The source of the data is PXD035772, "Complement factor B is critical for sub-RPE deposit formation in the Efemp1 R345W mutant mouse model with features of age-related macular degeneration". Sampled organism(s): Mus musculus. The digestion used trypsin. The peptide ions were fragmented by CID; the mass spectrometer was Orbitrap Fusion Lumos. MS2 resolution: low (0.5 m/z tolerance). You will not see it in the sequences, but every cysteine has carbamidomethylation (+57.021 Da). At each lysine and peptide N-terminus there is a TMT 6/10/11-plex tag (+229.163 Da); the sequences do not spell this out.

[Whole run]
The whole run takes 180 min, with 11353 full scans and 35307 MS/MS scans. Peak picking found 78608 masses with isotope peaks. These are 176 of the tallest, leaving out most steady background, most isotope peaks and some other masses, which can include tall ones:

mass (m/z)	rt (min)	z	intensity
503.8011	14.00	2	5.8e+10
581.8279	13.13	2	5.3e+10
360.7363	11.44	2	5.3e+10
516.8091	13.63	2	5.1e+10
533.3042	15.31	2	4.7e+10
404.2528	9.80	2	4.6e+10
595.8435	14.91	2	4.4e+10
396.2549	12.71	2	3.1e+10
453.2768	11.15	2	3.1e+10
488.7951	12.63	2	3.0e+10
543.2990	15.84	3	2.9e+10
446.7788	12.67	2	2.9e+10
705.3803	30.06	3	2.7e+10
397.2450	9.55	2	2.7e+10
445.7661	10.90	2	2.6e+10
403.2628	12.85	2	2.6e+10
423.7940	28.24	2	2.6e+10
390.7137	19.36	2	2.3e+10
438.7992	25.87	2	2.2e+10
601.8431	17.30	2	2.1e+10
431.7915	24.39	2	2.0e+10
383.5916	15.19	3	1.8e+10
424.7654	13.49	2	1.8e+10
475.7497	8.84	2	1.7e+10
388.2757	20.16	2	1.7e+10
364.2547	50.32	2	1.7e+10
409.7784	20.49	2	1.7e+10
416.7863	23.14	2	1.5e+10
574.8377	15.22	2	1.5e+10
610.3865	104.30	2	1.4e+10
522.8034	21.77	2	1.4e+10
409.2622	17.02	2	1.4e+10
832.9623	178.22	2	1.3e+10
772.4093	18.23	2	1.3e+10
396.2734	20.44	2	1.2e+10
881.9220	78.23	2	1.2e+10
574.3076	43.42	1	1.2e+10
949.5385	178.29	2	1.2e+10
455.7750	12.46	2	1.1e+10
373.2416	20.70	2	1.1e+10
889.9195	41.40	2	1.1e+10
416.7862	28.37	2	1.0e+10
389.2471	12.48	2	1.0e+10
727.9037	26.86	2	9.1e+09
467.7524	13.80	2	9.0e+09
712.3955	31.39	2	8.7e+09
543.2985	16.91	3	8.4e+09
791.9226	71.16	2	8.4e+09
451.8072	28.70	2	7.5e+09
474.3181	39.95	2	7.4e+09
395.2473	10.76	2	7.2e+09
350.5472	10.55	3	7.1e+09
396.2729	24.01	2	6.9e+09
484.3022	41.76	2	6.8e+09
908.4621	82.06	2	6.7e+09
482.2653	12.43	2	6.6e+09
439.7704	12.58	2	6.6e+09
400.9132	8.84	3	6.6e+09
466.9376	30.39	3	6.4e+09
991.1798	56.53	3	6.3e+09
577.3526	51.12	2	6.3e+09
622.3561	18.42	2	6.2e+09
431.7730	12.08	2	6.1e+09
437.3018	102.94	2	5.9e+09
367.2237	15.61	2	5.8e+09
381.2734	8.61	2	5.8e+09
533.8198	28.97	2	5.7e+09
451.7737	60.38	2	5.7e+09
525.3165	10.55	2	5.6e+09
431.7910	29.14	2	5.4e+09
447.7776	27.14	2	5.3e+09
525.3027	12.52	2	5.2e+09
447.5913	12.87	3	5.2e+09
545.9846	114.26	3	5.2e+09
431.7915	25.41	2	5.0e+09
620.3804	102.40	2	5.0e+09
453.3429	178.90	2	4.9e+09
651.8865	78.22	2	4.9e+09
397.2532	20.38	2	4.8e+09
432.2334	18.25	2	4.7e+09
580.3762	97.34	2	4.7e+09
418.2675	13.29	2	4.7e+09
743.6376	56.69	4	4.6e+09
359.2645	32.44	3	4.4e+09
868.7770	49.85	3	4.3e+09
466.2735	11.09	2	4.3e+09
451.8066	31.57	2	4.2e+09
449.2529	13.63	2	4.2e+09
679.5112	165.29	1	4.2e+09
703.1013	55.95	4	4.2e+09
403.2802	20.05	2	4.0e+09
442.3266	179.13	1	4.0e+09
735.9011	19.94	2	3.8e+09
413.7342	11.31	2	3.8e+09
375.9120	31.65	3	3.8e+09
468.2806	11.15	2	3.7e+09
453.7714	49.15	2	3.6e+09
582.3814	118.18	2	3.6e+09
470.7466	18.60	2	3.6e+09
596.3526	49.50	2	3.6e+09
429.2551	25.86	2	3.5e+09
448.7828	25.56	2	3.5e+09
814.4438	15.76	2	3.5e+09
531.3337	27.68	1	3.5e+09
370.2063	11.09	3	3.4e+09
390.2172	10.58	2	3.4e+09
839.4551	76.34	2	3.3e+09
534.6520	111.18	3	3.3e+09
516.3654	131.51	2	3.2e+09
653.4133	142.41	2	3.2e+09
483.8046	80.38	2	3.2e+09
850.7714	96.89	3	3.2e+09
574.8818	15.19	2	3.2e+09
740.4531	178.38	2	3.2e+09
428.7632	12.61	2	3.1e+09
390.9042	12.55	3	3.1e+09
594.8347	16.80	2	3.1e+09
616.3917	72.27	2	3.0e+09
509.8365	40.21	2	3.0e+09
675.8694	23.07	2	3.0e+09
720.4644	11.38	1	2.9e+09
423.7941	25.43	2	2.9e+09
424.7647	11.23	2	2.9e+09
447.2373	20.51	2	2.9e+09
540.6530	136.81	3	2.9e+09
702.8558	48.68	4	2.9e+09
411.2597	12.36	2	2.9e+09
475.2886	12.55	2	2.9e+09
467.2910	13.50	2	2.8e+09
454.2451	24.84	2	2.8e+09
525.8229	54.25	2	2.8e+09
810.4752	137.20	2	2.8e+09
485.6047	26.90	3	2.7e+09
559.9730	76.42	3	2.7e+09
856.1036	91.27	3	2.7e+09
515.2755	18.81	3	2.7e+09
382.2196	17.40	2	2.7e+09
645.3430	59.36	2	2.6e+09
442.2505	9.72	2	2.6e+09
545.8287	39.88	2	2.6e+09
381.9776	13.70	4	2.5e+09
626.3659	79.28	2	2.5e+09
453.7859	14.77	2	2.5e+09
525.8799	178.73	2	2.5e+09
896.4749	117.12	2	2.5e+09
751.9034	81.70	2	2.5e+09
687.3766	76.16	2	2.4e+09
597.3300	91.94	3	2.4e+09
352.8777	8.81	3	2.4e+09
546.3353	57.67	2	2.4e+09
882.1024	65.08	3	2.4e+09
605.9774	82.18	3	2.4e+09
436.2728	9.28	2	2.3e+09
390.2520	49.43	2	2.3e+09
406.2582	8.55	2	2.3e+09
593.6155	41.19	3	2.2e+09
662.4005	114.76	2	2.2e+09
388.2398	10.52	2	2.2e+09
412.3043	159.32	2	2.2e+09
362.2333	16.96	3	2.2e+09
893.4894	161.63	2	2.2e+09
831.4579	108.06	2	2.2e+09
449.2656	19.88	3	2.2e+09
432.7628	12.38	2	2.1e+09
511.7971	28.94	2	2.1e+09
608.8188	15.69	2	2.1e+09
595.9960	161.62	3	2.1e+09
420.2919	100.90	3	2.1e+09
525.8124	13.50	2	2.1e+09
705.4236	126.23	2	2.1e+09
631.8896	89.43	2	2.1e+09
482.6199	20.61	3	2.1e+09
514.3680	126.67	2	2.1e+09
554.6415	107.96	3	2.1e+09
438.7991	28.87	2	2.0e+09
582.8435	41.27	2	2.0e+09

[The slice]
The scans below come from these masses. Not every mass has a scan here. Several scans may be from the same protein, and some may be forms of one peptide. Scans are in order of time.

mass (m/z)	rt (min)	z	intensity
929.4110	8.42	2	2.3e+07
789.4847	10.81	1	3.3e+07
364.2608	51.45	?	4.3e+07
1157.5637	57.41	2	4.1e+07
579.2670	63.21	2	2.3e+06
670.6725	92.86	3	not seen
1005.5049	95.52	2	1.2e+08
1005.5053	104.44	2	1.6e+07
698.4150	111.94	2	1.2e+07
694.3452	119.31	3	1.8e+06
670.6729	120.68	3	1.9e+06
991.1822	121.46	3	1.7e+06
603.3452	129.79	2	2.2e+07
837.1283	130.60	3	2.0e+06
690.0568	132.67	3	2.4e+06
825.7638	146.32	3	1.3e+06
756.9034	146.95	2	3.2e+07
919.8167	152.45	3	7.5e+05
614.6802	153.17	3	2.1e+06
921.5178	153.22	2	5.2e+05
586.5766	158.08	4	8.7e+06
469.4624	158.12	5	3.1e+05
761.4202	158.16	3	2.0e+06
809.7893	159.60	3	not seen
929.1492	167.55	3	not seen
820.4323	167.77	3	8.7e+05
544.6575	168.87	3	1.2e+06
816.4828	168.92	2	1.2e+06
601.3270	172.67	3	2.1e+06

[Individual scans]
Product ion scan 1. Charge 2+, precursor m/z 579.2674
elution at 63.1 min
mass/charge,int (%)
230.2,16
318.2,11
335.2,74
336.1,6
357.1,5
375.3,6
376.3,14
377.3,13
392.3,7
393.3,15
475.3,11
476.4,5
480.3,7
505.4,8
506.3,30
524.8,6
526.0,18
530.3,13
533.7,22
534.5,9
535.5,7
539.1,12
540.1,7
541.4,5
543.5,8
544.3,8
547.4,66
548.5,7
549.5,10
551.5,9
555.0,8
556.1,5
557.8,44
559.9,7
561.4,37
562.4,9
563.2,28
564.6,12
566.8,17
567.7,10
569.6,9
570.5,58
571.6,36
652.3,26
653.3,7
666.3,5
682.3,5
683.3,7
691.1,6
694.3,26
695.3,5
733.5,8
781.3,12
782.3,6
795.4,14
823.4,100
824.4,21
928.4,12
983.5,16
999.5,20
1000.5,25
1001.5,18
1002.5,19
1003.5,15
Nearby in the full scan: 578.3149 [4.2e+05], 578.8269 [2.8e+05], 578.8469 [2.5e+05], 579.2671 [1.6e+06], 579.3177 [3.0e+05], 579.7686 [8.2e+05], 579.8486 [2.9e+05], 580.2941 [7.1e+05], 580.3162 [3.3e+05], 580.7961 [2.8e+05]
Call: FEGMECR
How sure: 99%
Other contenders: -
Source protein: Dihydropyrimidinase-related protein 2 (Dpysl2, O08553)
Ion assignments: y2 +CR 335.2 | y5 +GME 652.3 | y6 +E 781.3 | b1 +F 377.3 | b2 +E 506.3 | b3 +G 563.2 | b4 +M 694.3 | b5 +E 823.4 | b6 +C 983.5 | y2-NH3 318.2 | a4 666.3 | a5 795.4 | prec-H2O++ 570.5 | y5 isotope 653.3 | b4 isotope 695.3 | y6 isotope 782.3 | b5 isotope 824.4

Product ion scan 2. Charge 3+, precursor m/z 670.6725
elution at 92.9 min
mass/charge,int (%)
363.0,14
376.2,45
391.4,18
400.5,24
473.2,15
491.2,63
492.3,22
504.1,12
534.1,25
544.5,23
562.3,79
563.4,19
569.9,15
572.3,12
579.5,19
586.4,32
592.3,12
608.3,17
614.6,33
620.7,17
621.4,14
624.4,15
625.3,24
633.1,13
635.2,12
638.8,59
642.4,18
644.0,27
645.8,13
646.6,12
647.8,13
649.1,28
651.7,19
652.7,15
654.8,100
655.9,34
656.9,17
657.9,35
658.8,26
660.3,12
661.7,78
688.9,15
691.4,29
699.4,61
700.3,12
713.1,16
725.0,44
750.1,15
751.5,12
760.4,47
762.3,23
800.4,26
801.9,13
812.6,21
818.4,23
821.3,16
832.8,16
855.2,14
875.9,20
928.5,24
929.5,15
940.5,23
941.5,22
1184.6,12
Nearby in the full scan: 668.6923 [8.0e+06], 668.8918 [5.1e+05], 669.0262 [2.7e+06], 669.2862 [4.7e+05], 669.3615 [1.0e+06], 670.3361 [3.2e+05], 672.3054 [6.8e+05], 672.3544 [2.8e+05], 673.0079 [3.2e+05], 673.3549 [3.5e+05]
Call: NEILTQCCAEADK
How sure: 99%
Other contenders: -
Source protein: Albumin (Alb, P07724)
Ion assignments: y1 +K 376.2 | y2 +D 491.2 | y3 +A 562.3 | y4 +E 691.4 | y5 +A 762.3 | y10++ 713.1 | b2 +NE 473.2 | b3 +I 586.4 | b4 +L 699.4 | b5 +T 800.4 | b6 +Q 928.5 | b8++ +CC 625.3 | b9++ +A 660.3 | b10++ +E 725.0 | b11++ +A 760.4 | b11-H2O++ 751.5 | y2 isotope 492.3 | y3 isotope 563.4 | b4 isotope 700.3 | b6 isotope 929.5

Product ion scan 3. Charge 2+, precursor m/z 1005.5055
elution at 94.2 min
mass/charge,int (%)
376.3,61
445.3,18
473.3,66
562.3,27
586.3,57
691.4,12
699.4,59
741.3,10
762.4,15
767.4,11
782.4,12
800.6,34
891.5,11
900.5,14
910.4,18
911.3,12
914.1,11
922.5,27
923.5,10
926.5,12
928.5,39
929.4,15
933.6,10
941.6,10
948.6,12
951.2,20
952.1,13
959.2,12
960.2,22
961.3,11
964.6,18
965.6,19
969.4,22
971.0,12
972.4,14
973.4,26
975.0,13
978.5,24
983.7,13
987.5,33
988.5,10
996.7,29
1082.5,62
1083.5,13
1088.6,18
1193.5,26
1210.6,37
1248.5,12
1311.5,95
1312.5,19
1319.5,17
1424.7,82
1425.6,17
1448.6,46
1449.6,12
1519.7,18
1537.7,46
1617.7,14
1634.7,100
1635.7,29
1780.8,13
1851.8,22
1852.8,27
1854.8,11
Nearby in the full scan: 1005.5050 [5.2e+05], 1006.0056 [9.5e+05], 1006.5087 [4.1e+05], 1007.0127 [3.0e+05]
The same neutral mass as scan 2, at another charge. Recurring here: that scan's b3, b4, b5, b6, y1, y3, y4 and y5.
Call: NEILTQCCAEADK
How sure: 99%
Other contenders: -
Source protein: Albumin (Alb, P07724)
Ion assignments: y1 +K 376.3 | y3 +AD 562.3 | y4 +E 691.4 | y5 +A 762.4 | y6 +C 922.5 | y7 +C 1082.5 | y8 +Q 1210.6 | y9 +T 1311.5 | y10 +L 1424.7 | y11 +I 1537.7 | b2 +NE 473.3 | b3 +I 586.3 | b4 +L 699.4 | b5 +T 800.6 | b6 +Q 928.5 | b7 +C 1088.6 | b8 +C 1248.5 | b9 +A 1319.5 | b10 +E 1448.6 | b11 +A 1519.7 | b12 +D 1634.7 | y8-NH3 1193.5 | b5-H2O 782.4 | b12-NH3 1617.7 | a2 445.3 | a6 900.5 | prec-H2O++ 996.7 | y6 isotope 923.5 | b6 isotope 929.4 | y7 isotope 1083.5 | y9 isotope 1312.5 | y10 isotope 1425.6 | b10 isotope 1449.6 | b12 isotope 1635.7

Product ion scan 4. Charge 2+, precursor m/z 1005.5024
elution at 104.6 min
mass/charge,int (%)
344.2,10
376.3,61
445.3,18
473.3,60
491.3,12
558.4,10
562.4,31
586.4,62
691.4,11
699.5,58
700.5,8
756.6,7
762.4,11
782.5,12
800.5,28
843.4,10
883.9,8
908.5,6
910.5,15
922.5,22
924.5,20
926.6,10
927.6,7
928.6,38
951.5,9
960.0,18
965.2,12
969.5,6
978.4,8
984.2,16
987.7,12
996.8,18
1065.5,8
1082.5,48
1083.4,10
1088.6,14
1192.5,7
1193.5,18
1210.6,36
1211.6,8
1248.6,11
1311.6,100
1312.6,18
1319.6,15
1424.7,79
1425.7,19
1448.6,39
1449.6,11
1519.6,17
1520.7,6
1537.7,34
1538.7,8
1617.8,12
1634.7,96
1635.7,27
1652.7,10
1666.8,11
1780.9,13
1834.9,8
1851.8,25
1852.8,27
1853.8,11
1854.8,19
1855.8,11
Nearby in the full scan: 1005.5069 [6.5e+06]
The same neutral mass as scan 2, in a different charge state, but 12 min later. Recurring here: scan 2's b4, b5, b6, y1, y2, y3, y4 and y5.
Call: NEILTQCCAEADK
How sure: 99%
Other contenders: -
Source protein: Albumin (Alb, P07724)
Ion assignments: y1 +K 376.3 | y2 +D 491.3 | y3 +A 562.4 | y4 +E 691.4 | y5 +A 762.4 | y6 +C 922.5 | y7 +C 1082.5 | y8 +Q 1210.6 | y9 +T 1311.6 | y10 +L 1424.7 | y11 +I 1537.7 | y12 +E 1666.8 | b1 +N 344.2 | b2 +E 473.3 | b3 +I 586.4 | b4 +L 699.5 | b5 +T 800.5 | b6 +Q 928.6 | b7 +C 1088.6 | b8 +C 1248.6 | b9 +A 1319.6 | b10 +E 1448.6 | b11 +A 1519.6 | b12 +D 1634.7 | y7-NH3 1065.5 | y8-H2O 1192.5 | y8-NH3 1193.5 | b5-H2O 782.5 | b6-H2O 910.5 | b12-NH3 1617.8 | a2 445.3 | a3 558.4 | prec-H2O++ 996.8 | b4 isotope 700.5 | y7 isotope 1083.4 | y8 isotope 1211.6 | y9 isotope 1312.6 | y10 isotope 1425.7 | b10 isotope 1449.6 | y11 isotope 1538.7 | b12 isotope 1635.7

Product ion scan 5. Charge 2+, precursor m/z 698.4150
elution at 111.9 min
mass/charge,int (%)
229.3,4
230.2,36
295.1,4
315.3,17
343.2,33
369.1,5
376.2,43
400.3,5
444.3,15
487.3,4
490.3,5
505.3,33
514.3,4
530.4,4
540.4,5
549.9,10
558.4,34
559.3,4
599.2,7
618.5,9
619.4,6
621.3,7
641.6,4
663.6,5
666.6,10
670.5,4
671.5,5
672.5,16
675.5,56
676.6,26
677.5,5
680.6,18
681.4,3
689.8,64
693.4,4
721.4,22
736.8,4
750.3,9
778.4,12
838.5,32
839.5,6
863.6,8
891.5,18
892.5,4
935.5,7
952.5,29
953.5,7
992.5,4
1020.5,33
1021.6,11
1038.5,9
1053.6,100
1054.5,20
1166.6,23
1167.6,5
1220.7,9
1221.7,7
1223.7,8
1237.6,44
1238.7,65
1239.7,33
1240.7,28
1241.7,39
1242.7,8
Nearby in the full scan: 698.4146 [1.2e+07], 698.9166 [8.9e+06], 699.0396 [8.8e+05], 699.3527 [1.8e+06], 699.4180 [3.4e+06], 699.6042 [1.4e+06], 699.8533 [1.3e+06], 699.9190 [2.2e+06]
Call: ITNYGIEK
How sure: 99%
Other contenders: -
Source protein: Keratocan (Kera, O35367)
Ion assignments: y1 +K 376.2 | y2 +E 505.3 | y3 +I 618.5 | y4 +G 675.5 | y5 +Y 838.5 | y6 +N 952.5 | y7 +T 1053.6 | b1 +I 343.2 | b2 +T 444.3 | b3 +N 558.4 | b4 +Y 721.4 | b5 +G 778.4 | b6 +I 891.5 | b7 +E 1020.5 | y2-H2O 487.3 | y6-NH3 935.5 | b3-H2O 540.4 | a1 315.3 | a3 530.4 | a4 693.4 | a6 863.6 | a7 992.5 | prec-H2O++ 689.8 | b3 isotope 559.3 | y4 isotope 676.6 | y5 isotope 839.5 | b6 isotope 892.5 | y6 isotope 953.5 | b7 isotope 1021.6 | y7 isotope 1054.5

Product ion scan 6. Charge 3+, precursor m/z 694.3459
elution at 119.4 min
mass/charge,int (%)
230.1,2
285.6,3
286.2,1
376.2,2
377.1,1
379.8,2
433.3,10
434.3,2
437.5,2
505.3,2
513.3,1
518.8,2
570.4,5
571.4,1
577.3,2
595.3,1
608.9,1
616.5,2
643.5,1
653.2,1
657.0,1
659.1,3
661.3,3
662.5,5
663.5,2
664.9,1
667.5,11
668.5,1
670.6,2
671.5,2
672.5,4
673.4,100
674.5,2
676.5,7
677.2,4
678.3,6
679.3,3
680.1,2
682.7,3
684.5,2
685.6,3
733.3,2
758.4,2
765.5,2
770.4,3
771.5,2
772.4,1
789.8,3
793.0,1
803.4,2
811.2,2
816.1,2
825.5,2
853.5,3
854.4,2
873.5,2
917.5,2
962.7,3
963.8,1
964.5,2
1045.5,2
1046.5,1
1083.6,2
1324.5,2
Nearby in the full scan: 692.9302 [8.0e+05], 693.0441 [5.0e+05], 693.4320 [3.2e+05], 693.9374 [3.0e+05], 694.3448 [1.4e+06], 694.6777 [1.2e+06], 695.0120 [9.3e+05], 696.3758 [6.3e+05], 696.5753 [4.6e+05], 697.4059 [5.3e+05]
Call: M[Oxidation]VYMFQYDSTHGK
How sure: 80%
Other contenders: MVYM[Oxidation]FQYDSTHGK (confidence 5%)
Source protein: Glyceraldehyde-3-phosphate dehydrogenase (Gapdh, P16858)
Ion assignments for the first candidate: y1 +K 376.2 | y2 +G 433.3 | y3 +H 570.4 | y3++ 285.6 | y4 +T 671.5 | y5 +S 758.4 | b4 770.4 | b8++ 662.5 | y2 isotope 434.3 | y3 isotope 571.4 | b4 isotope 771.5

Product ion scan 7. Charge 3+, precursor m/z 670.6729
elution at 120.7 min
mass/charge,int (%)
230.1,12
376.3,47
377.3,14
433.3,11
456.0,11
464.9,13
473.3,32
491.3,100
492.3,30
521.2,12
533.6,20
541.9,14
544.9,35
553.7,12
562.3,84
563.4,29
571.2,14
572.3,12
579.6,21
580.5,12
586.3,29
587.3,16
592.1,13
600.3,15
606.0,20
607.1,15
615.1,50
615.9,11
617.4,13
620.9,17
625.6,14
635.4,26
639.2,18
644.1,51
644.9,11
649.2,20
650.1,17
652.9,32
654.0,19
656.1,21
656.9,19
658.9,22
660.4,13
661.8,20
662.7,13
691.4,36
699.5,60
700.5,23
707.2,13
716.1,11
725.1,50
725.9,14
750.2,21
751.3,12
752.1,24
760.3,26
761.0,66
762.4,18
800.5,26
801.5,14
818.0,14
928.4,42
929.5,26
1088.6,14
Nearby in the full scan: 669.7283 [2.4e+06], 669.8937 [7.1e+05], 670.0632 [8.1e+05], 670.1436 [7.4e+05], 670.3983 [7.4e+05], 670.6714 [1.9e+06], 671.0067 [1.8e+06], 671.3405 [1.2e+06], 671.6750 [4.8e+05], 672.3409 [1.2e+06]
The same neutral mass as scan 3, at another charge, but 26 min later. Recurring here: that scan's b4, b5, b6, b7, y1, y3, y4 and y5.
Call: NEILTQCCAEADK
How sure: 99%
Other contenders: -
Source protein: Albumin (Alb, P07724)
Ion assignments: y1 +K 376.3 | y2 +D 491.3 | y3 +A 562.3 | y4 +E 691.4 | y5 +A 762.4 | y7++ +CC 541.9 | y8++ +Q 606.0 | b2 +NE 473.3 | b3 +I 586.3 | b4 +L 699.5 | b5 +T 800.5 | b6 +Q 928.4 | b6++ 464.9 | b7 +C 1088.6 | b7++ 544.9 | b9++ +CA 660.4 | b10++ +E 725.1 | b12++ +AD 818.0 | b11++ or y11-H2O++ 760.3 | y1 isotope 377.3 | y2 isotope 492.3 | y3 isotope 563.4 | b4 isotope 700.5 | b5 isotope 801.5 | b6 isotope 929.5

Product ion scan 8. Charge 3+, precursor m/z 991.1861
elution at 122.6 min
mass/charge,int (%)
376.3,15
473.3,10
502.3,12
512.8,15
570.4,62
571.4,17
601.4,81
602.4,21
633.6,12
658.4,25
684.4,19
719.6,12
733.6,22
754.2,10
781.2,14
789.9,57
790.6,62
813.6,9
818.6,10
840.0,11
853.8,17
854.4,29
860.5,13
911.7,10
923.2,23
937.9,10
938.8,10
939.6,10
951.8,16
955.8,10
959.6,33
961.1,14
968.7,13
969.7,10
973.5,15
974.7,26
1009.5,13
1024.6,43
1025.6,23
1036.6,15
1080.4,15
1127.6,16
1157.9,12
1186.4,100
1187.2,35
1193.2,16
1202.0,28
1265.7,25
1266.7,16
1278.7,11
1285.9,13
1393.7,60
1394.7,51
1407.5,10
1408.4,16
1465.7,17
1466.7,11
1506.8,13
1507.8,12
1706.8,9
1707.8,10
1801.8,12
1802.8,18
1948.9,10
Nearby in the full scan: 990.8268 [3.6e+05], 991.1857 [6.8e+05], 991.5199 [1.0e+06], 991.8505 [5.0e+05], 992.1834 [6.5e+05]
Call: QGSVPPLQNQDPPGASENLENPPK
How sure: 99%
Other contenders: -
Source protein: Protein transport protein Sec16A (Sec16a, E9QAT4)
Ion assignments: y1 +K 376.3 | y2 +P 473.3 | y3 +P 570.4 | y4 +N 684.4 | y5 +E 813.6 | y13++ 789.9 | y15++ +QD 911.7 | y16++ +N 968.7 | y20++ 1186.4 | b3 +QGS 502.3 | b4 +V 601.4 | b8 1036.6 | b10 +NQ 1278.7 | b11 +D 1393.7 | b16 1802.8 | b21++ 1202.0 | y16-H2O++ 959.6 | y3 isotope 571.4 | b4 isotope 602.4 | b11 isotope 1394.7

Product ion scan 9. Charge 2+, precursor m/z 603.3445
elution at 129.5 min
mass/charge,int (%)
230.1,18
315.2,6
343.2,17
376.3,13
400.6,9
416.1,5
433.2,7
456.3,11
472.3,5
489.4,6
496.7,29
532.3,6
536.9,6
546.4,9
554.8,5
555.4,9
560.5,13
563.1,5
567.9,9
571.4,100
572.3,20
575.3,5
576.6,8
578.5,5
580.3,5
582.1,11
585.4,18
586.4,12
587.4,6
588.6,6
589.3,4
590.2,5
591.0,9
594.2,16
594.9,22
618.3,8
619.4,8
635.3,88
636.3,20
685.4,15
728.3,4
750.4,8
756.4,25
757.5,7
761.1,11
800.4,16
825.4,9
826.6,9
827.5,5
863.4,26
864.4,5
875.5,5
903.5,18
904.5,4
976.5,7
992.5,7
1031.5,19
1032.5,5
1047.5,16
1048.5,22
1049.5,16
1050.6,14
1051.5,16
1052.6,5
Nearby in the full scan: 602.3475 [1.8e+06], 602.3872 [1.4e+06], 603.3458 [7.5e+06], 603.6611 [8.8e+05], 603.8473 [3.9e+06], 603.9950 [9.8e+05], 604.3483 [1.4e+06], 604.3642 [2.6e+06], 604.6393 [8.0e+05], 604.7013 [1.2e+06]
Call: LLDNAFQR
How sure: 99%
Other contenders: -
Source protein: Keratocan (Kera, O35367)
Ion assignments: y5 635.3 | y6 +D 750.4 | y7 +L 863.4 | b1 +L 343.2 | b2 +L 456.3 | b3 +D 571.4 | b4 +N 685.4 | b5 +A 756.4 | b6 +F 903.5 | b7 +Q 1031.5 | y3-NH3 433.2 | y5-NH3 618.3 | a1 315.2 | a6 875.5 | prec-H2O++ 594.2 | b3 isotope 572.3 | y5 isotope 636.3 | b5 isotope 757.5 | y7 isotope 864.4 | b6 isotope 904.5 | b7 isotope 1032.5

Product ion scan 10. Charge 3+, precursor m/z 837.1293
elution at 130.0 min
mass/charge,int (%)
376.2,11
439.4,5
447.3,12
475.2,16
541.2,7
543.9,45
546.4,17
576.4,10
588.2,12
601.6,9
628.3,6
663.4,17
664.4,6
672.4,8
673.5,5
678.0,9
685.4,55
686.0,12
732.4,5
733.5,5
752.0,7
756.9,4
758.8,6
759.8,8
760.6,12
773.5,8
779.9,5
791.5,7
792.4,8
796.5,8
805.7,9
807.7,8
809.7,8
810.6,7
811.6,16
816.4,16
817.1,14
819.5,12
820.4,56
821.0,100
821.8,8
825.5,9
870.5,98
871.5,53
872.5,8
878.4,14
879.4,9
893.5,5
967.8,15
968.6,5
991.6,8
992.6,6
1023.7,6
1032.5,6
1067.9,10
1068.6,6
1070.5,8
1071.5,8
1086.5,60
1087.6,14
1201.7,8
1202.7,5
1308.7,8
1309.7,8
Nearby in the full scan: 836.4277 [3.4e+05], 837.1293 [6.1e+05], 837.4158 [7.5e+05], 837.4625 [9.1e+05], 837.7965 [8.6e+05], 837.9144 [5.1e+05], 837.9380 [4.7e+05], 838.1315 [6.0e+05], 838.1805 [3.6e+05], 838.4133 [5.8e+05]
Call: SLNQPTPPPM[Oxidation]PILSQSEAK
How sure: 99%
Other contenders: -
Source protein: Microtubule-actin cross-linking factor 1, isoforms 1/2/3/4 (Macf1, Q9QXZ0)
Ion assignments: y1 +K 376.2 | y2 +A 447.3 | y3 +E 576.4 | y4 +S 663.4 | y5 +Q 791.5 | y6 +S 878.4 | y7 +L 991.6 | y9 +PI 1201.7 | y9++ 601.6 | y13++ 820.4 | b4 672.4 | b6 +PT 870.5 | b10 1308.7 | b12++ +PI 759.8 | b13++ +L 816.4 | b16++ +SQS 967.8 | b18++ +EA 1067.9 | y5-H2O 773.5 | y13-H2O++ 811.6 | y4 isotope 664.4 | b6 isotope 871.5 | y6 isotope 879.4 | y9 isotope 1202.7 | b10 isotope 1309.7

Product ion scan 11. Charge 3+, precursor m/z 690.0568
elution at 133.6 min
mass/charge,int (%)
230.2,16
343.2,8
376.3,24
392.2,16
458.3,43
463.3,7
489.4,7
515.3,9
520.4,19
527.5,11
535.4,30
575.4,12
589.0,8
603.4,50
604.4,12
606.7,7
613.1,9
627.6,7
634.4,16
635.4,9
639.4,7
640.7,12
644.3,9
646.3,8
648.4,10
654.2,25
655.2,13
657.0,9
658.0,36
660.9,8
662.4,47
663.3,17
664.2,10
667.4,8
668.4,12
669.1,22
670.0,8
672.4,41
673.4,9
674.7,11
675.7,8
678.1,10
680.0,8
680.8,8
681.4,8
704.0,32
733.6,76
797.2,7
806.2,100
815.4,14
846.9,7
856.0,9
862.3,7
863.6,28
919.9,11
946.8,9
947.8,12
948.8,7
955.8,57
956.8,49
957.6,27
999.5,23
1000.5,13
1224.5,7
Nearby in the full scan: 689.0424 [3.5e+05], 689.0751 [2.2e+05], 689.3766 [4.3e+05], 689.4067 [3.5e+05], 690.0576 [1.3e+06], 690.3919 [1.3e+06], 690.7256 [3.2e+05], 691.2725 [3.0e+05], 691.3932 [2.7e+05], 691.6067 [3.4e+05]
Call: LDGFPPGRPSPDNLK
How sure: 99%
Other contenders: -
Source protein: Extracellular matrix protein 1 (Ecm1, Q61508)
Ion assignments: y1 +K 376.3 | y2 +L 489.4 | y3 +N 603.4 | y5 +PD 815.4 | y7 +PS 999.5 | y9++ +GR 606.7 | y11++ +PP 704.0 | y13++ +GF 806.2 | y14++ +D 863.6 | b1 +L 343.2 | b2 +D 458.3 | b3 +G 515.3 | b4 +F 662.4 | b8++ 535.4 | b10++ +PS 627.6 | b12++ +PD 733.6 | b14++ +NL 846.9 | y10-H2O++ 646.3 | b4-H2O 644.3 | a4 634.4 | y3 isotope 604.4 | b4 isotope 663.3 | y7 isotope 1000.5

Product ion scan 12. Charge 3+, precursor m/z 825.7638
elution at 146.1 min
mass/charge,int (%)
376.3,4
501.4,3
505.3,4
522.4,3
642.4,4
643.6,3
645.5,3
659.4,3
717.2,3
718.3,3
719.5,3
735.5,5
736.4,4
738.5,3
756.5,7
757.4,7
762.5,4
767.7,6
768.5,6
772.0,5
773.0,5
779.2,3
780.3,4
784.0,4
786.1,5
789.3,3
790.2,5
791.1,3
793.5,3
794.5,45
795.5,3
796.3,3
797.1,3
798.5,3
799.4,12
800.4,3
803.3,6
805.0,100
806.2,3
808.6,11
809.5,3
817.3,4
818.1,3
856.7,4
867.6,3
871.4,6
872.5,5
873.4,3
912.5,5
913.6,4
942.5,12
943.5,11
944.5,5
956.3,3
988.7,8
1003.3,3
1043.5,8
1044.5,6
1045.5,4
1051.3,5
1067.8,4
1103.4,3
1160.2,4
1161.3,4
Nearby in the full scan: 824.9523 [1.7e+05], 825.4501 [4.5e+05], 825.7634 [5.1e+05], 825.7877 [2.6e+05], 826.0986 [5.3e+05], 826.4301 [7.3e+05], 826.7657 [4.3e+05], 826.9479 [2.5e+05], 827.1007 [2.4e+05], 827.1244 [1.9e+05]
Call: ISAPSADAPM[Oxidation]FVMGVNHEK
How sure: 75%
Other contenders: ISAPSADAP[Oxidation]MFVMGVNHEK (confidence 20%)
Source protein: Glyceraldehyde-3-phosphate dehydrogenase (Gapdh, P16858)
Ion assignments for the first candidate: y1 +K 376.3 | y2 +E 505.3 | y6 912.5 | y7 +M 1043.5 | b3 +ISA 501.4 | b7 871.4 | b8 +A 942.5 | y7 isotope 1044.5

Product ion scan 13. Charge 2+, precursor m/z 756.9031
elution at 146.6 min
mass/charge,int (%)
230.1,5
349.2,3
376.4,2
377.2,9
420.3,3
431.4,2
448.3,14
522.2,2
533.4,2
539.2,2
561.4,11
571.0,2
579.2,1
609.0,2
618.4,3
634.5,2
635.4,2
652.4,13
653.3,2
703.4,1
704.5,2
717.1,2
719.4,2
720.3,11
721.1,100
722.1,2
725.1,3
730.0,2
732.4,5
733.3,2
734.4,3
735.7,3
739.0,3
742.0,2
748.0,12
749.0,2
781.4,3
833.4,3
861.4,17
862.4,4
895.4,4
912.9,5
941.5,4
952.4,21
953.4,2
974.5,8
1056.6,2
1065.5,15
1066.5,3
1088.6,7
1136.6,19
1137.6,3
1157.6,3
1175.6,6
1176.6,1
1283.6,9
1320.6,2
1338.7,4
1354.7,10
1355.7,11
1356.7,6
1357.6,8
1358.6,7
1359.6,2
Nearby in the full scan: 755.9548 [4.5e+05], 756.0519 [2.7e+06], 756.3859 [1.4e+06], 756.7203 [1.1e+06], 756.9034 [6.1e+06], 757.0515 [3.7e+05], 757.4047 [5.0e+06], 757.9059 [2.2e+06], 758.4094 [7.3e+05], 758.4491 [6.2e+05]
Call: FALGNELNSYR
How sure: 99%
Other contenders: -
Source protein: Angiopoietin-related protein 7 (Angptl7, Q8R1Q3)
Ion assignments: y4 539.2 | y5 +L 652.4 | y6 +E 781.4 | y7 +N 895.4 | y8 +G 952.4 | y9 +L 1065.5 | y10 +A 1136.6 | b1 +F 377.2 | b2 +A 448.3 | b3 +L 561.4 | b4 +G 618.4 | b5 +N 732.4 | b6 +E 861.4 | b7 +L 974.5 | b8 +N 1088.6 | b9 +S 1175.6 | b10 +Y 1338.7 | y4-NH3 522.2 | y5-NH3 635.4 | b9-H2O 1157.6 | b10-H2O 1320.6 | a1 349.2 | a2 420.3 | a3 533.4 | a6 833.4 | prec-H2O++ 748.0 | y5 isotope 653.3 | b5 isotope 733.3 | b6 isotope 862.4 | y8 isotope 953.4 | y9 isotope 1066.5 | y10 isotope 1137.6 | b9 isotope 1176.6

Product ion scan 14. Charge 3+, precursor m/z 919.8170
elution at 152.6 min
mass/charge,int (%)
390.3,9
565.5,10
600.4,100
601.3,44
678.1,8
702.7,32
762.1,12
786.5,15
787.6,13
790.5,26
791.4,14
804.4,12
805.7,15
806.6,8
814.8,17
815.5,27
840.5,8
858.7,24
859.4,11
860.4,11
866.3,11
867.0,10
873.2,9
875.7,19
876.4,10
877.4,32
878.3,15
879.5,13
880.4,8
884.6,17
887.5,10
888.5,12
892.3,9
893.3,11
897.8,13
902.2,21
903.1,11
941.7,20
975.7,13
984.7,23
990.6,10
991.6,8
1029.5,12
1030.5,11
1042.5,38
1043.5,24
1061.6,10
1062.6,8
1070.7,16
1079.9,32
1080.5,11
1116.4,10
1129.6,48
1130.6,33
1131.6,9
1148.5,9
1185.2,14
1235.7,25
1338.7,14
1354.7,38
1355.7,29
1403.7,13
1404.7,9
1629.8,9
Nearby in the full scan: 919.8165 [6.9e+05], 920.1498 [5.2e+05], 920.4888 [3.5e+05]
Call: IVSAGEQQSPQPASSALSW[Trp->Kynurenin]PITGGR
How sure: 90%
Other contenders: -
Source protein: Lethal(2) giant larvae protein homolog 1 (Llgl1, Q80Y17)
Ion assignments: y4 390.3 | y7 +W[Trp->Kynurenin]PI 790.5 | y8 +S 877.4 | y9 +L 990.6 | y10 +A 1061.6 | y11 +S 1148.5 | y14 +PAS 1403.7 | y14++ 702.7 | y16++ +PQ 814.8 | y17++ +S 858.7 | b6 786.5 | b8 +QQ 1042.5 | b9 +S 1129.6 | b11 +PQ 1354.7 | b13++ +PA 762.1 | b14++ +S 805.7 | b16++ +SA 884.6 | b18++ +LS 984.7 | b16-H2O++ 875.7 | b18-H2O++ 975.7 | y6 or b4 600.4 | b19-H2O++ or y21-H2O++ 1070.7 | y21++ or b19++ 1079.9 | y7 isotope 791.4 | y8 isotope 878.3 | y9 isotope 991.6 | y10 isotope 1062.6 | b9 isotope 1130.6 | b11 isotope 1355.7 | y14 isotope 1404.7

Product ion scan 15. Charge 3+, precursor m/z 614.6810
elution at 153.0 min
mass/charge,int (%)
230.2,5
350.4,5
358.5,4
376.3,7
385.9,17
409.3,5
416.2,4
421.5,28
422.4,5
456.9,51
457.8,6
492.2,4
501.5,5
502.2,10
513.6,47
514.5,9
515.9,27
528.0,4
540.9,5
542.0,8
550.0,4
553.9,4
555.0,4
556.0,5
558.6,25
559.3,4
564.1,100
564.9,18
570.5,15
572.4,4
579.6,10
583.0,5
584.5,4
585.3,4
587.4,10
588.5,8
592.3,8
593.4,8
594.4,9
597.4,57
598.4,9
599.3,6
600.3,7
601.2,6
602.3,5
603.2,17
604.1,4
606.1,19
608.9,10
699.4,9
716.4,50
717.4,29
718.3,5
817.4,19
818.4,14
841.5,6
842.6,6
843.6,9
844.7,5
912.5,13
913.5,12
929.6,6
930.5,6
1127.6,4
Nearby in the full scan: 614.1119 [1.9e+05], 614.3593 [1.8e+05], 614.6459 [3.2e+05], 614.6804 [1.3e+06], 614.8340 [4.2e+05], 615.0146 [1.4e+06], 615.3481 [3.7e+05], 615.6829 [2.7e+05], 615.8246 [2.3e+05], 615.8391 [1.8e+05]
Call: DGLLAAAALTPSAQGTR
How sure: 90%
Other contenders: -
Source protein: Protein ELYS (Ahctf1, Q8CJF7)
Ion assignments: y7 716.4 | y8 +T 817.4 | y8++ 409.3 | y10++ +AL 501.5 | y12++ +AA 572.4 | b5 699.4 | b6++ +A 385.9 | b7 +A 841.5 | b7++ 421.5 | b8 +A 912.5 | b8++ 456.9 | b9++ +L 513.6 | b10++ +T 564.1 | prec-H2O+++ 608.9 | y7 isotope 717.4

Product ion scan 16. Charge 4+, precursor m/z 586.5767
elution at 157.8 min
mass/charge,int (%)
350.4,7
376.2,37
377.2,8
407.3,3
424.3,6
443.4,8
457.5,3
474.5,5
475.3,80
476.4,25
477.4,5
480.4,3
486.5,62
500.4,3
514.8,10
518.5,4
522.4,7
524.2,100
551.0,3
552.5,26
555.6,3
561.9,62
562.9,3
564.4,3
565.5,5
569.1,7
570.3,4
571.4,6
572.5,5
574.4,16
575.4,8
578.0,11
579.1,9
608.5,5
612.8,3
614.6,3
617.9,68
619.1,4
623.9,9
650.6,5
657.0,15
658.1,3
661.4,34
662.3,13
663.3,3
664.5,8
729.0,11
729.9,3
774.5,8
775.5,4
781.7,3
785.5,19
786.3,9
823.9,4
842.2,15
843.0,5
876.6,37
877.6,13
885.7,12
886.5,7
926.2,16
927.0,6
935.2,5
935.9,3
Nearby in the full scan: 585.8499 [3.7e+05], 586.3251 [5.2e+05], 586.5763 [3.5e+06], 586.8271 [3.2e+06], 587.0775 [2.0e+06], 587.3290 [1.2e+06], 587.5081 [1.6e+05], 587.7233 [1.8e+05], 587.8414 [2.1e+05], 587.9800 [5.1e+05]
Call: GHFQNTEFHELISVVK
How sure: 99%
Other contenders: -
Source protein: Serine hydrolase RBBP9 (Rbbp9, O88851)
Ion assignments: y1 +K 376.2 | y2 +V 475.3 | y3 +V 574.4 | y4 +S 661.4 | y5 +I 774.5 | b2 +GH 424.3 | b3 +F 571.4 | b9++ 664.5 | b9+++ 443.4 | b10++ +E 729.0 | b10+++ 486.5 | b11+++ +L 524.2 | b12++ +I 842.2 | b12+++ 561.9 | b13++ +S 885.7 | b14+++ +V 623.9 | b15+++ +V 657.0 | b13-H2O++ 876.6 | b14-H2O++ 926.2 | b11++ or a5 785.5 | y1 isotope 377.2 | y2 isotope 476.4 | y4 isotope 662.3 | y5 isotope 775.5

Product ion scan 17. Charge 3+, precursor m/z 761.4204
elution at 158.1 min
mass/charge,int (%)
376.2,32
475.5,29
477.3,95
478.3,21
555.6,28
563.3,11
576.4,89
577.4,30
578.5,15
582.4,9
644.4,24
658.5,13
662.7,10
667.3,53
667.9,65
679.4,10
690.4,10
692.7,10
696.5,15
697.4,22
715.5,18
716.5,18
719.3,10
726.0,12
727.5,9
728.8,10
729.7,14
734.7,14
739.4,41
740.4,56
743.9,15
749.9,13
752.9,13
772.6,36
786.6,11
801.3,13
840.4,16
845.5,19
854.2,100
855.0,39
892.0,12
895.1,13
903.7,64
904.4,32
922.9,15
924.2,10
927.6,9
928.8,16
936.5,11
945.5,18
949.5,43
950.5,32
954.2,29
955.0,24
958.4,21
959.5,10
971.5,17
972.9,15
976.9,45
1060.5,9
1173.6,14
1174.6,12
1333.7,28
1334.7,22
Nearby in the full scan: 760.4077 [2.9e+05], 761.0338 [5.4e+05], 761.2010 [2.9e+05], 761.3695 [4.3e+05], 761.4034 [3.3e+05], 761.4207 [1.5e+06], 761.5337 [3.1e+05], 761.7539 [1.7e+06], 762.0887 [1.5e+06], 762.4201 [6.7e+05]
Call: SITIAN[Deamidated]QTNCPLYVTK
How sure: 40%
Other contenders: SITIANQ[Deamidated]TNCPLYVTK (confidence 35%); SITIANQTN[Deamidated]CPLYVTK (confidence 20%)
Source protein: Dihydropyrimidinase-related protein 2 (Dpysl2, O08553)
Ion assignments for the first candidate: y1 +K 376.2 | y2 +T 477.3 | y3 +V 576.4 | y4 +Y 739.4 | y6 +PL 949.5 | y6++ 475.5 | b4 644.4 | b5 +A 715.5 | b7 +N[Deamidated]Q 958.4 | b9 +TN 1173.6 | b10 +C 1333.7 | b10++ 667.3 | b12++ +PL 772.6 | b13++ +Y 854.2 | b14++ +V 903.7 | b15++ +T 954.2 | b5-H2O 697.4 | b10-H2O++ 658.5 | y2 isotope 478.3 | y3 isotope 577.4 | y6 isotope 950.5 | b7 isotope 959.5 | b9 isotope 1174.6 | b10 isotope 1334.7

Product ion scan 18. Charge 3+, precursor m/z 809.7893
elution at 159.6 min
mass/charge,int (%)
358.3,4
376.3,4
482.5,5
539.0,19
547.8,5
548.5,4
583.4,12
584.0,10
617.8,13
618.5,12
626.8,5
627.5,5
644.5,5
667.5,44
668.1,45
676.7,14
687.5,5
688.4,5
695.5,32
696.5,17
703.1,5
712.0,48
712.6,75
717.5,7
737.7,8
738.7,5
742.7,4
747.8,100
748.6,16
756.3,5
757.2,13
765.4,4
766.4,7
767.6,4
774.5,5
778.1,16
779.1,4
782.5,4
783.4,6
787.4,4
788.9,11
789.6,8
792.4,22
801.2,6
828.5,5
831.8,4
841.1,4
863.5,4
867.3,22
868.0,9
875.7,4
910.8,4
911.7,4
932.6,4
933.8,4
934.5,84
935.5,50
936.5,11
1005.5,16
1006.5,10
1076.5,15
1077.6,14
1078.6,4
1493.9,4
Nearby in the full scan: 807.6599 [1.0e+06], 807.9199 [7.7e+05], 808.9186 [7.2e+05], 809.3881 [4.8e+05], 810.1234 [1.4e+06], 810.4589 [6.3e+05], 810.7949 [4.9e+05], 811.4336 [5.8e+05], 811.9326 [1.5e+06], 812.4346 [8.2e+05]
Call: QPPASVATLASVAAPAAPPASAPR
How sure: 90%
Other contenders: -
Source protein: Splicing factor, arginine/serine-rich 19 (Scaf1, Q5U4C3)
Ion assignments: y7 695.5 | y8 +A 766.4 | y10 +PA 934.5 | y11 +A 1005.5 | y12 +A 1076.5 | y12++ 539.0 | y15++ +ASV 667.5 | y17++ +TL 774.5 | b1 +Q 358.3 | b10++ 583.4 | b12++ +SV 676.7 | b13++ +A 712.0 | b14 +A 1493.9 | b14++ 747.8 | b17++ +PAA 867.3 | b6-NH3 792.4 | b7-NH3 863.5 | y7 isotope 696.5 | y8 isotope 767.6 | y10 isotope 935.5 | y11 isotope 1006.5

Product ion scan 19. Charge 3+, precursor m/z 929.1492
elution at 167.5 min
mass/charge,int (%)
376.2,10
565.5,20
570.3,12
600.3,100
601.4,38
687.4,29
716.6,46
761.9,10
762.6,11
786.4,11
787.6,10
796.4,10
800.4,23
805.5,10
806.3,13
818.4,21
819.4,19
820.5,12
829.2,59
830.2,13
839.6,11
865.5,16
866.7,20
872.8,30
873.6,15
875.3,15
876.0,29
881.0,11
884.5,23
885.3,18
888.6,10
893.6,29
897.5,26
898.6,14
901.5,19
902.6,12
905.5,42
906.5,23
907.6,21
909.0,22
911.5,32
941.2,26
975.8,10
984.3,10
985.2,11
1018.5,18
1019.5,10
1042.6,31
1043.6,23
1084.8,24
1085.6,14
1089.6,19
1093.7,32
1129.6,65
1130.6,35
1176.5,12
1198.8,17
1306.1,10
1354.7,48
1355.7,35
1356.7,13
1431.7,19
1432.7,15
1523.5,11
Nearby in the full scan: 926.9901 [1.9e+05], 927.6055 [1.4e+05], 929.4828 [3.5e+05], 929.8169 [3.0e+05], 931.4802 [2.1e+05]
Call: IVSAGEQQSPQPASSALSW[Dioxidation]PITGGR
How sure: 40%
Other contenders: -
Source protein: Lethal(2) giant larvae protein homolog 1 (Llgl1, Q80Y17), if the peptide is right
Ion assignments: y7 818.4 | y8 +S 905.5 | y9 +L 1018.5 | y10 +A 1089.6 | y11 +S 1176.5 | y14 +PAS 1431.7 | y14++ 716.6 | y16++ +PQ 829.2 | b6 786.4 | b8 +QQ 1042.6 | b9 +S 1129.6 | b11 +PQ 1354.7 | b13++ +PA 761.9 | b14++ +S 805.5 | b16++ +SA 884.5 | b17++ +L 941.2 | b21++ 1198.8 | b24++ +TGG 1306.1 | y7-H2O 800.4 | b7-NH3 897.5 | y6 or b4 600.3 | y21++ or b19++ 1093.7 | b7-NH3 isotope 898.6 | y8 isotope 906.5 | y9 isotope 1019.5 | b8 isotope 1043.6 | b9 isotope 1130.6 | b11 isotope 1355.7 | y14 isotope 1432.7

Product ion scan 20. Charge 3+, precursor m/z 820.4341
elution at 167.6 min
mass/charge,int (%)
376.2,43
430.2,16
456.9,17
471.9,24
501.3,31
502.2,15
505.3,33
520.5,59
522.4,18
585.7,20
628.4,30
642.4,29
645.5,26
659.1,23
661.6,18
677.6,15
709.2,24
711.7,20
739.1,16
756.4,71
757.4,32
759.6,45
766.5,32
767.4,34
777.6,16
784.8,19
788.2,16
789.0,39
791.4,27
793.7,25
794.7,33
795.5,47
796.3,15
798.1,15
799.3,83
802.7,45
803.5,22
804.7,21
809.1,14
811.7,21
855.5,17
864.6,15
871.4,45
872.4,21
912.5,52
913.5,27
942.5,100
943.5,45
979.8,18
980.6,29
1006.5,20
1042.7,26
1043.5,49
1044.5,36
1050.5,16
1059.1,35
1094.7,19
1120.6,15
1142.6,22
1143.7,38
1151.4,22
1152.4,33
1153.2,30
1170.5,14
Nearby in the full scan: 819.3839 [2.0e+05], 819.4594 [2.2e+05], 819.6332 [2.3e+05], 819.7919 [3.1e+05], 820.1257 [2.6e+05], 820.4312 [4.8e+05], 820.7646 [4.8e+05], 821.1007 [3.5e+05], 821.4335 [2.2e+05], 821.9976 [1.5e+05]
Call: ISAPSADAPMFVMGVNHEK
How sure: 99%
Other contenders: -
Source protein: Glyceraldehyde-3-phosphate dehydrogenase (Gapdh, P16858)
Ion assignments: y1 +K 376.2 | y2 +E 505.3 | y3 +H 642.4 | y5 +VN 855.5 | y6 +G 912.5 | y6++ 456.9 | y7 +M 1043.5 | y7++ 522.4 | y8 +V 1142.6 | y9++ +F 645.5 | y11++ +PM 759.6 | y16++ 979.8 | y17+++ +A 677.6 | y18++ +S 1059.1 | b2 +IS 430.2 | b3 +A 501.3 | b7 871.4 | b8 +A 942.5 | b9++ +P 520.5 | b10 +M 1170.5 | b10++ 585.7 | b14++ 802.7 | b18++ 1042.7 | y4 or b6 756.4 | b7 isotope 872.4 | y6 isotope 913.5 | b8 isotope 943.5 | y7 isotope 1044.5

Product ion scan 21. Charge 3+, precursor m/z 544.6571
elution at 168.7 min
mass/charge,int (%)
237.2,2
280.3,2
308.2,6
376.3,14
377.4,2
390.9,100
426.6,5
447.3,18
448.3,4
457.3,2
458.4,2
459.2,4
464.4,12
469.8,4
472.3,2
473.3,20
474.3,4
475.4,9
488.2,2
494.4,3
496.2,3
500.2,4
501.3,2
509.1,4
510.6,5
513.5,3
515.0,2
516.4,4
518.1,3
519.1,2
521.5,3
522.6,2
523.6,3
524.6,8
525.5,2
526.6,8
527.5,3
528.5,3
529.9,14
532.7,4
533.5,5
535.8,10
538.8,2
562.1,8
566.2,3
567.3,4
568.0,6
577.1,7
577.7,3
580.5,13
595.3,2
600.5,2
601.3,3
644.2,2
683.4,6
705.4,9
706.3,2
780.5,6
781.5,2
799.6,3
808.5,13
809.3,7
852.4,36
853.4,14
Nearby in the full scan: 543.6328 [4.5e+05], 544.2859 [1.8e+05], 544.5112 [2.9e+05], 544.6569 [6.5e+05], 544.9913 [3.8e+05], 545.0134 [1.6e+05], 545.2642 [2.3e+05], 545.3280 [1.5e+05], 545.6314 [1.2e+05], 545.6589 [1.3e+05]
Call: M[Oxidation]QSIFPPIPK
How sure: 99%
Other contenders: -
Source protein: Transmembrane protein 242 (Tmem242, Q8VCR3)
Ion assignments: y1 +K 376.3 | y2 +P 473.3 | y4 +PI 683.4 | y5 +P 780.5 | y5++ 390.9 | y6++ +F 464.4 | b4 705.4 | b5 +F 852.4 | b6++ +P 475.4 | b8++ +PI 580.5 | b2-NH3 488.2 | y1 isotope 377.4 | y2 isotope 474.3 | b4 isotope 706.3 | y5 isotope 781.5 | b5 isotope 853.4

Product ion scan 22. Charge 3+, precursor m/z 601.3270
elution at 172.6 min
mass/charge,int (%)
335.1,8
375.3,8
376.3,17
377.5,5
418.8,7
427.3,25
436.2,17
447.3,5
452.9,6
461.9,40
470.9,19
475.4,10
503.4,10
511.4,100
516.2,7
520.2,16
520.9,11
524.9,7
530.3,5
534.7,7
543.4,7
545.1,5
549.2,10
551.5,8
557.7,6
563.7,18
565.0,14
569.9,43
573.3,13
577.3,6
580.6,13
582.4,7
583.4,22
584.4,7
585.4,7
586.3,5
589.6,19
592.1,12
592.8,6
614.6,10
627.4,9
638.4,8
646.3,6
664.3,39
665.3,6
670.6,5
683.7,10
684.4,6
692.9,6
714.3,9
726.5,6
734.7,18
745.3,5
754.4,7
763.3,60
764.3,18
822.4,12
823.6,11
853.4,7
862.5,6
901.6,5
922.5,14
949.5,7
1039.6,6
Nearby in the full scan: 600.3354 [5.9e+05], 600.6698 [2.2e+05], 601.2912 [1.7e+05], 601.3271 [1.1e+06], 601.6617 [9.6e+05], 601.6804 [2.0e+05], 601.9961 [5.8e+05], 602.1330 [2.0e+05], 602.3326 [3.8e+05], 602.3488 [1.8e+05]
Call: VP[Oxidation]TPNVSVVDLTCR
How sure: 45%
Other contenders: VPTP[Oxidation]NVSVVDLTCR (confidence 25%)
Source protein: Glyceraldehyde-3-phosphate dehydrogenase (Gapdh, P16858) (or a close relative), if the peptide is right
Ion assignments for the first candidate: y2 +CR 335.1 | y3 +T 436.2 | y4 +L 549.2 | y5 +D 664.3 | y6 +V 763.3 | y7 +V 862.5 | y8 +S 949.5 | y8++ 475.4 | y9++ +V 524.9 | b3 +VP[Oxidation]T 543.4 | b5 +PN 754.4 | b6 +V 853.4 | b7++ +S 470.9 | b8 +V 1039.6 | b8++ 520.2 | b9++ +V 569.9 | b10++ +D 627.4 | b12++ +LT 734.7 | y5-H2O 646.3 | y6-H2O 745.3 | b7-H2O 922.5 | b7-H2O++ 461.9 | b8-H2O++ 511.4 | y5 isotope 665.3 | y6 isotope 764.3

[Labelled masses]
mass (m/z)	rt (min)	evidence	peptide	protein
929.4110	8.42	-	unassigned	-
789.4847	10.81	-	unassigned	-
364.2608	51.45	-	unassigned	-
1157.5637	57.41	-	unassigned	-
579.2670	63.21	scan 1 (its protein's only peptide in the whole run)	FEGMECR	Dpysl2 (rests on one peptide)
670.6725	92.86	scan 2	NEILTQCCAEADK	Alb
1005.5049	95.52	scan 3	NEILTQCCAEADK	Alb
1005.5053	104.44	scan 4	NEILTQCCAEADK	Alb
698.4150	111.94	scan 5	ITNYGIEK	Kera
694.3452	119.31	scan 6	M[Oxidation]VYMFQYDSTHGK (site uncertain)	Gapdh
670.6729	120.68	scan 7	NEILTQCCAEADK	Alb
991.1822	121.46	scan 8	QGSVPPLQNQDPPGASENLENPPK	Sec16a
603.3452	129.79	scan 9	LLDNAFQR	Kera
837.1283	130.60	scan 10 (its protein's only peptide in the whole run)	SLNQPTPPPM[Oxidation]PILSQSEAK	Macf1 (rests on one peptide)
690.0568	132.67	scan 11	LDGFPPGRPSPDNLK	Ecm1
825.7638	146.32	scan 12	ISAPSADAPM[Oxidation]FVMGVNHEK (site uncertain)	Gapdh
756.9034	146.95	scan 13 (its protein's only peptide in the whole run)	FALGNELNSYR	Angptl7 (rests on one peptide)
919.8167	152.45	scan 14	IVSAGEQQSPQPASSALSW[Trp->Kynurenin]PITGGR	Llgl1
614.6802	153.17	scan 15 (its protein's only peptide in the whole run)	DGLLAAAALTPSAQGTR	Ahctf1 (rests on one peptide)
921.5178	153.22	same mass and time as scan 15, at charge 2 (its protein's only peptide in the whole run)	DGLLAAAALTPSAQGTR	Ahctf1 (rests on one peptide)
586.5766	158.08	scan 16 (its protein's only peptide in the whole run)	GHFQNTEFHELISVVK	Rbbp9 (rests on one peptide)
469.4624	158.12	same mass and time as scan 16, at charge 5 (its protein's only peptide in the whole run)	GHFQNTEFHELISVVK	Rbbp9 (rests on one peptide)
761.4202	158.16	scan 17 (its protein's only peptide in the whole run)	SITIAN[Deamidated]QTNCPLYVTK (site uncertain)	Dpysl2 (rests on one peptide)
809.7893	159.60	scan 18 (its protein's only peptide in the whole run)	QPPASVATLASVAAPAAPPASAPR	Scaf1 (rests on one peptide)
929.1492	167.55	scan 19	IVSAGEQQSPQPASSALSW[Dioxidation]PITGGR (only a guess)	Llgl1, if the peptide is right
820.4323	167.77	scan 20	ISAPSADAPMFVMGVNHEK	Gapdh
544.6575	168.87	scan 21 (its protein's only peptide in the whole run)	M[Oxidation]QSIFPPIPK	Tmem242 (rests on one peptide)
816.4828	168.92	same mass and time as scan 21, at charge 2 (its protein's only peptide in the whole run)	M[Oxidation]QSIFPPIPK	Tmem242 (rests on one peptide)
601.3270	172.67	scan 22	VP[Oxidation]TPNVSVVDLTCR (only a guess)	Gapdh (or a close relative), if the peptide is right

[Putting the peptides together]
- Scans 1 and 17: 2 peptides of Dihydropyrimidinase-related protein 2 (Dpysl2, O08553). These scans cover residues 239-254 and 434-440 of its 572 residues.
- Scans 5 and 9: 2 peptides of Keratocan (Kera, O35367). These scans cover residues 108-115 and 179-186 of its 351 residues.
- Scans 6, 12 and 20: 2 peptides of Glyceraldehyde-3-phosphate dehydrogenase (Gapdh, P16858). These scans cover residues 41-53 and 119-137 of its 333 residues. Scan 22 may belong here too.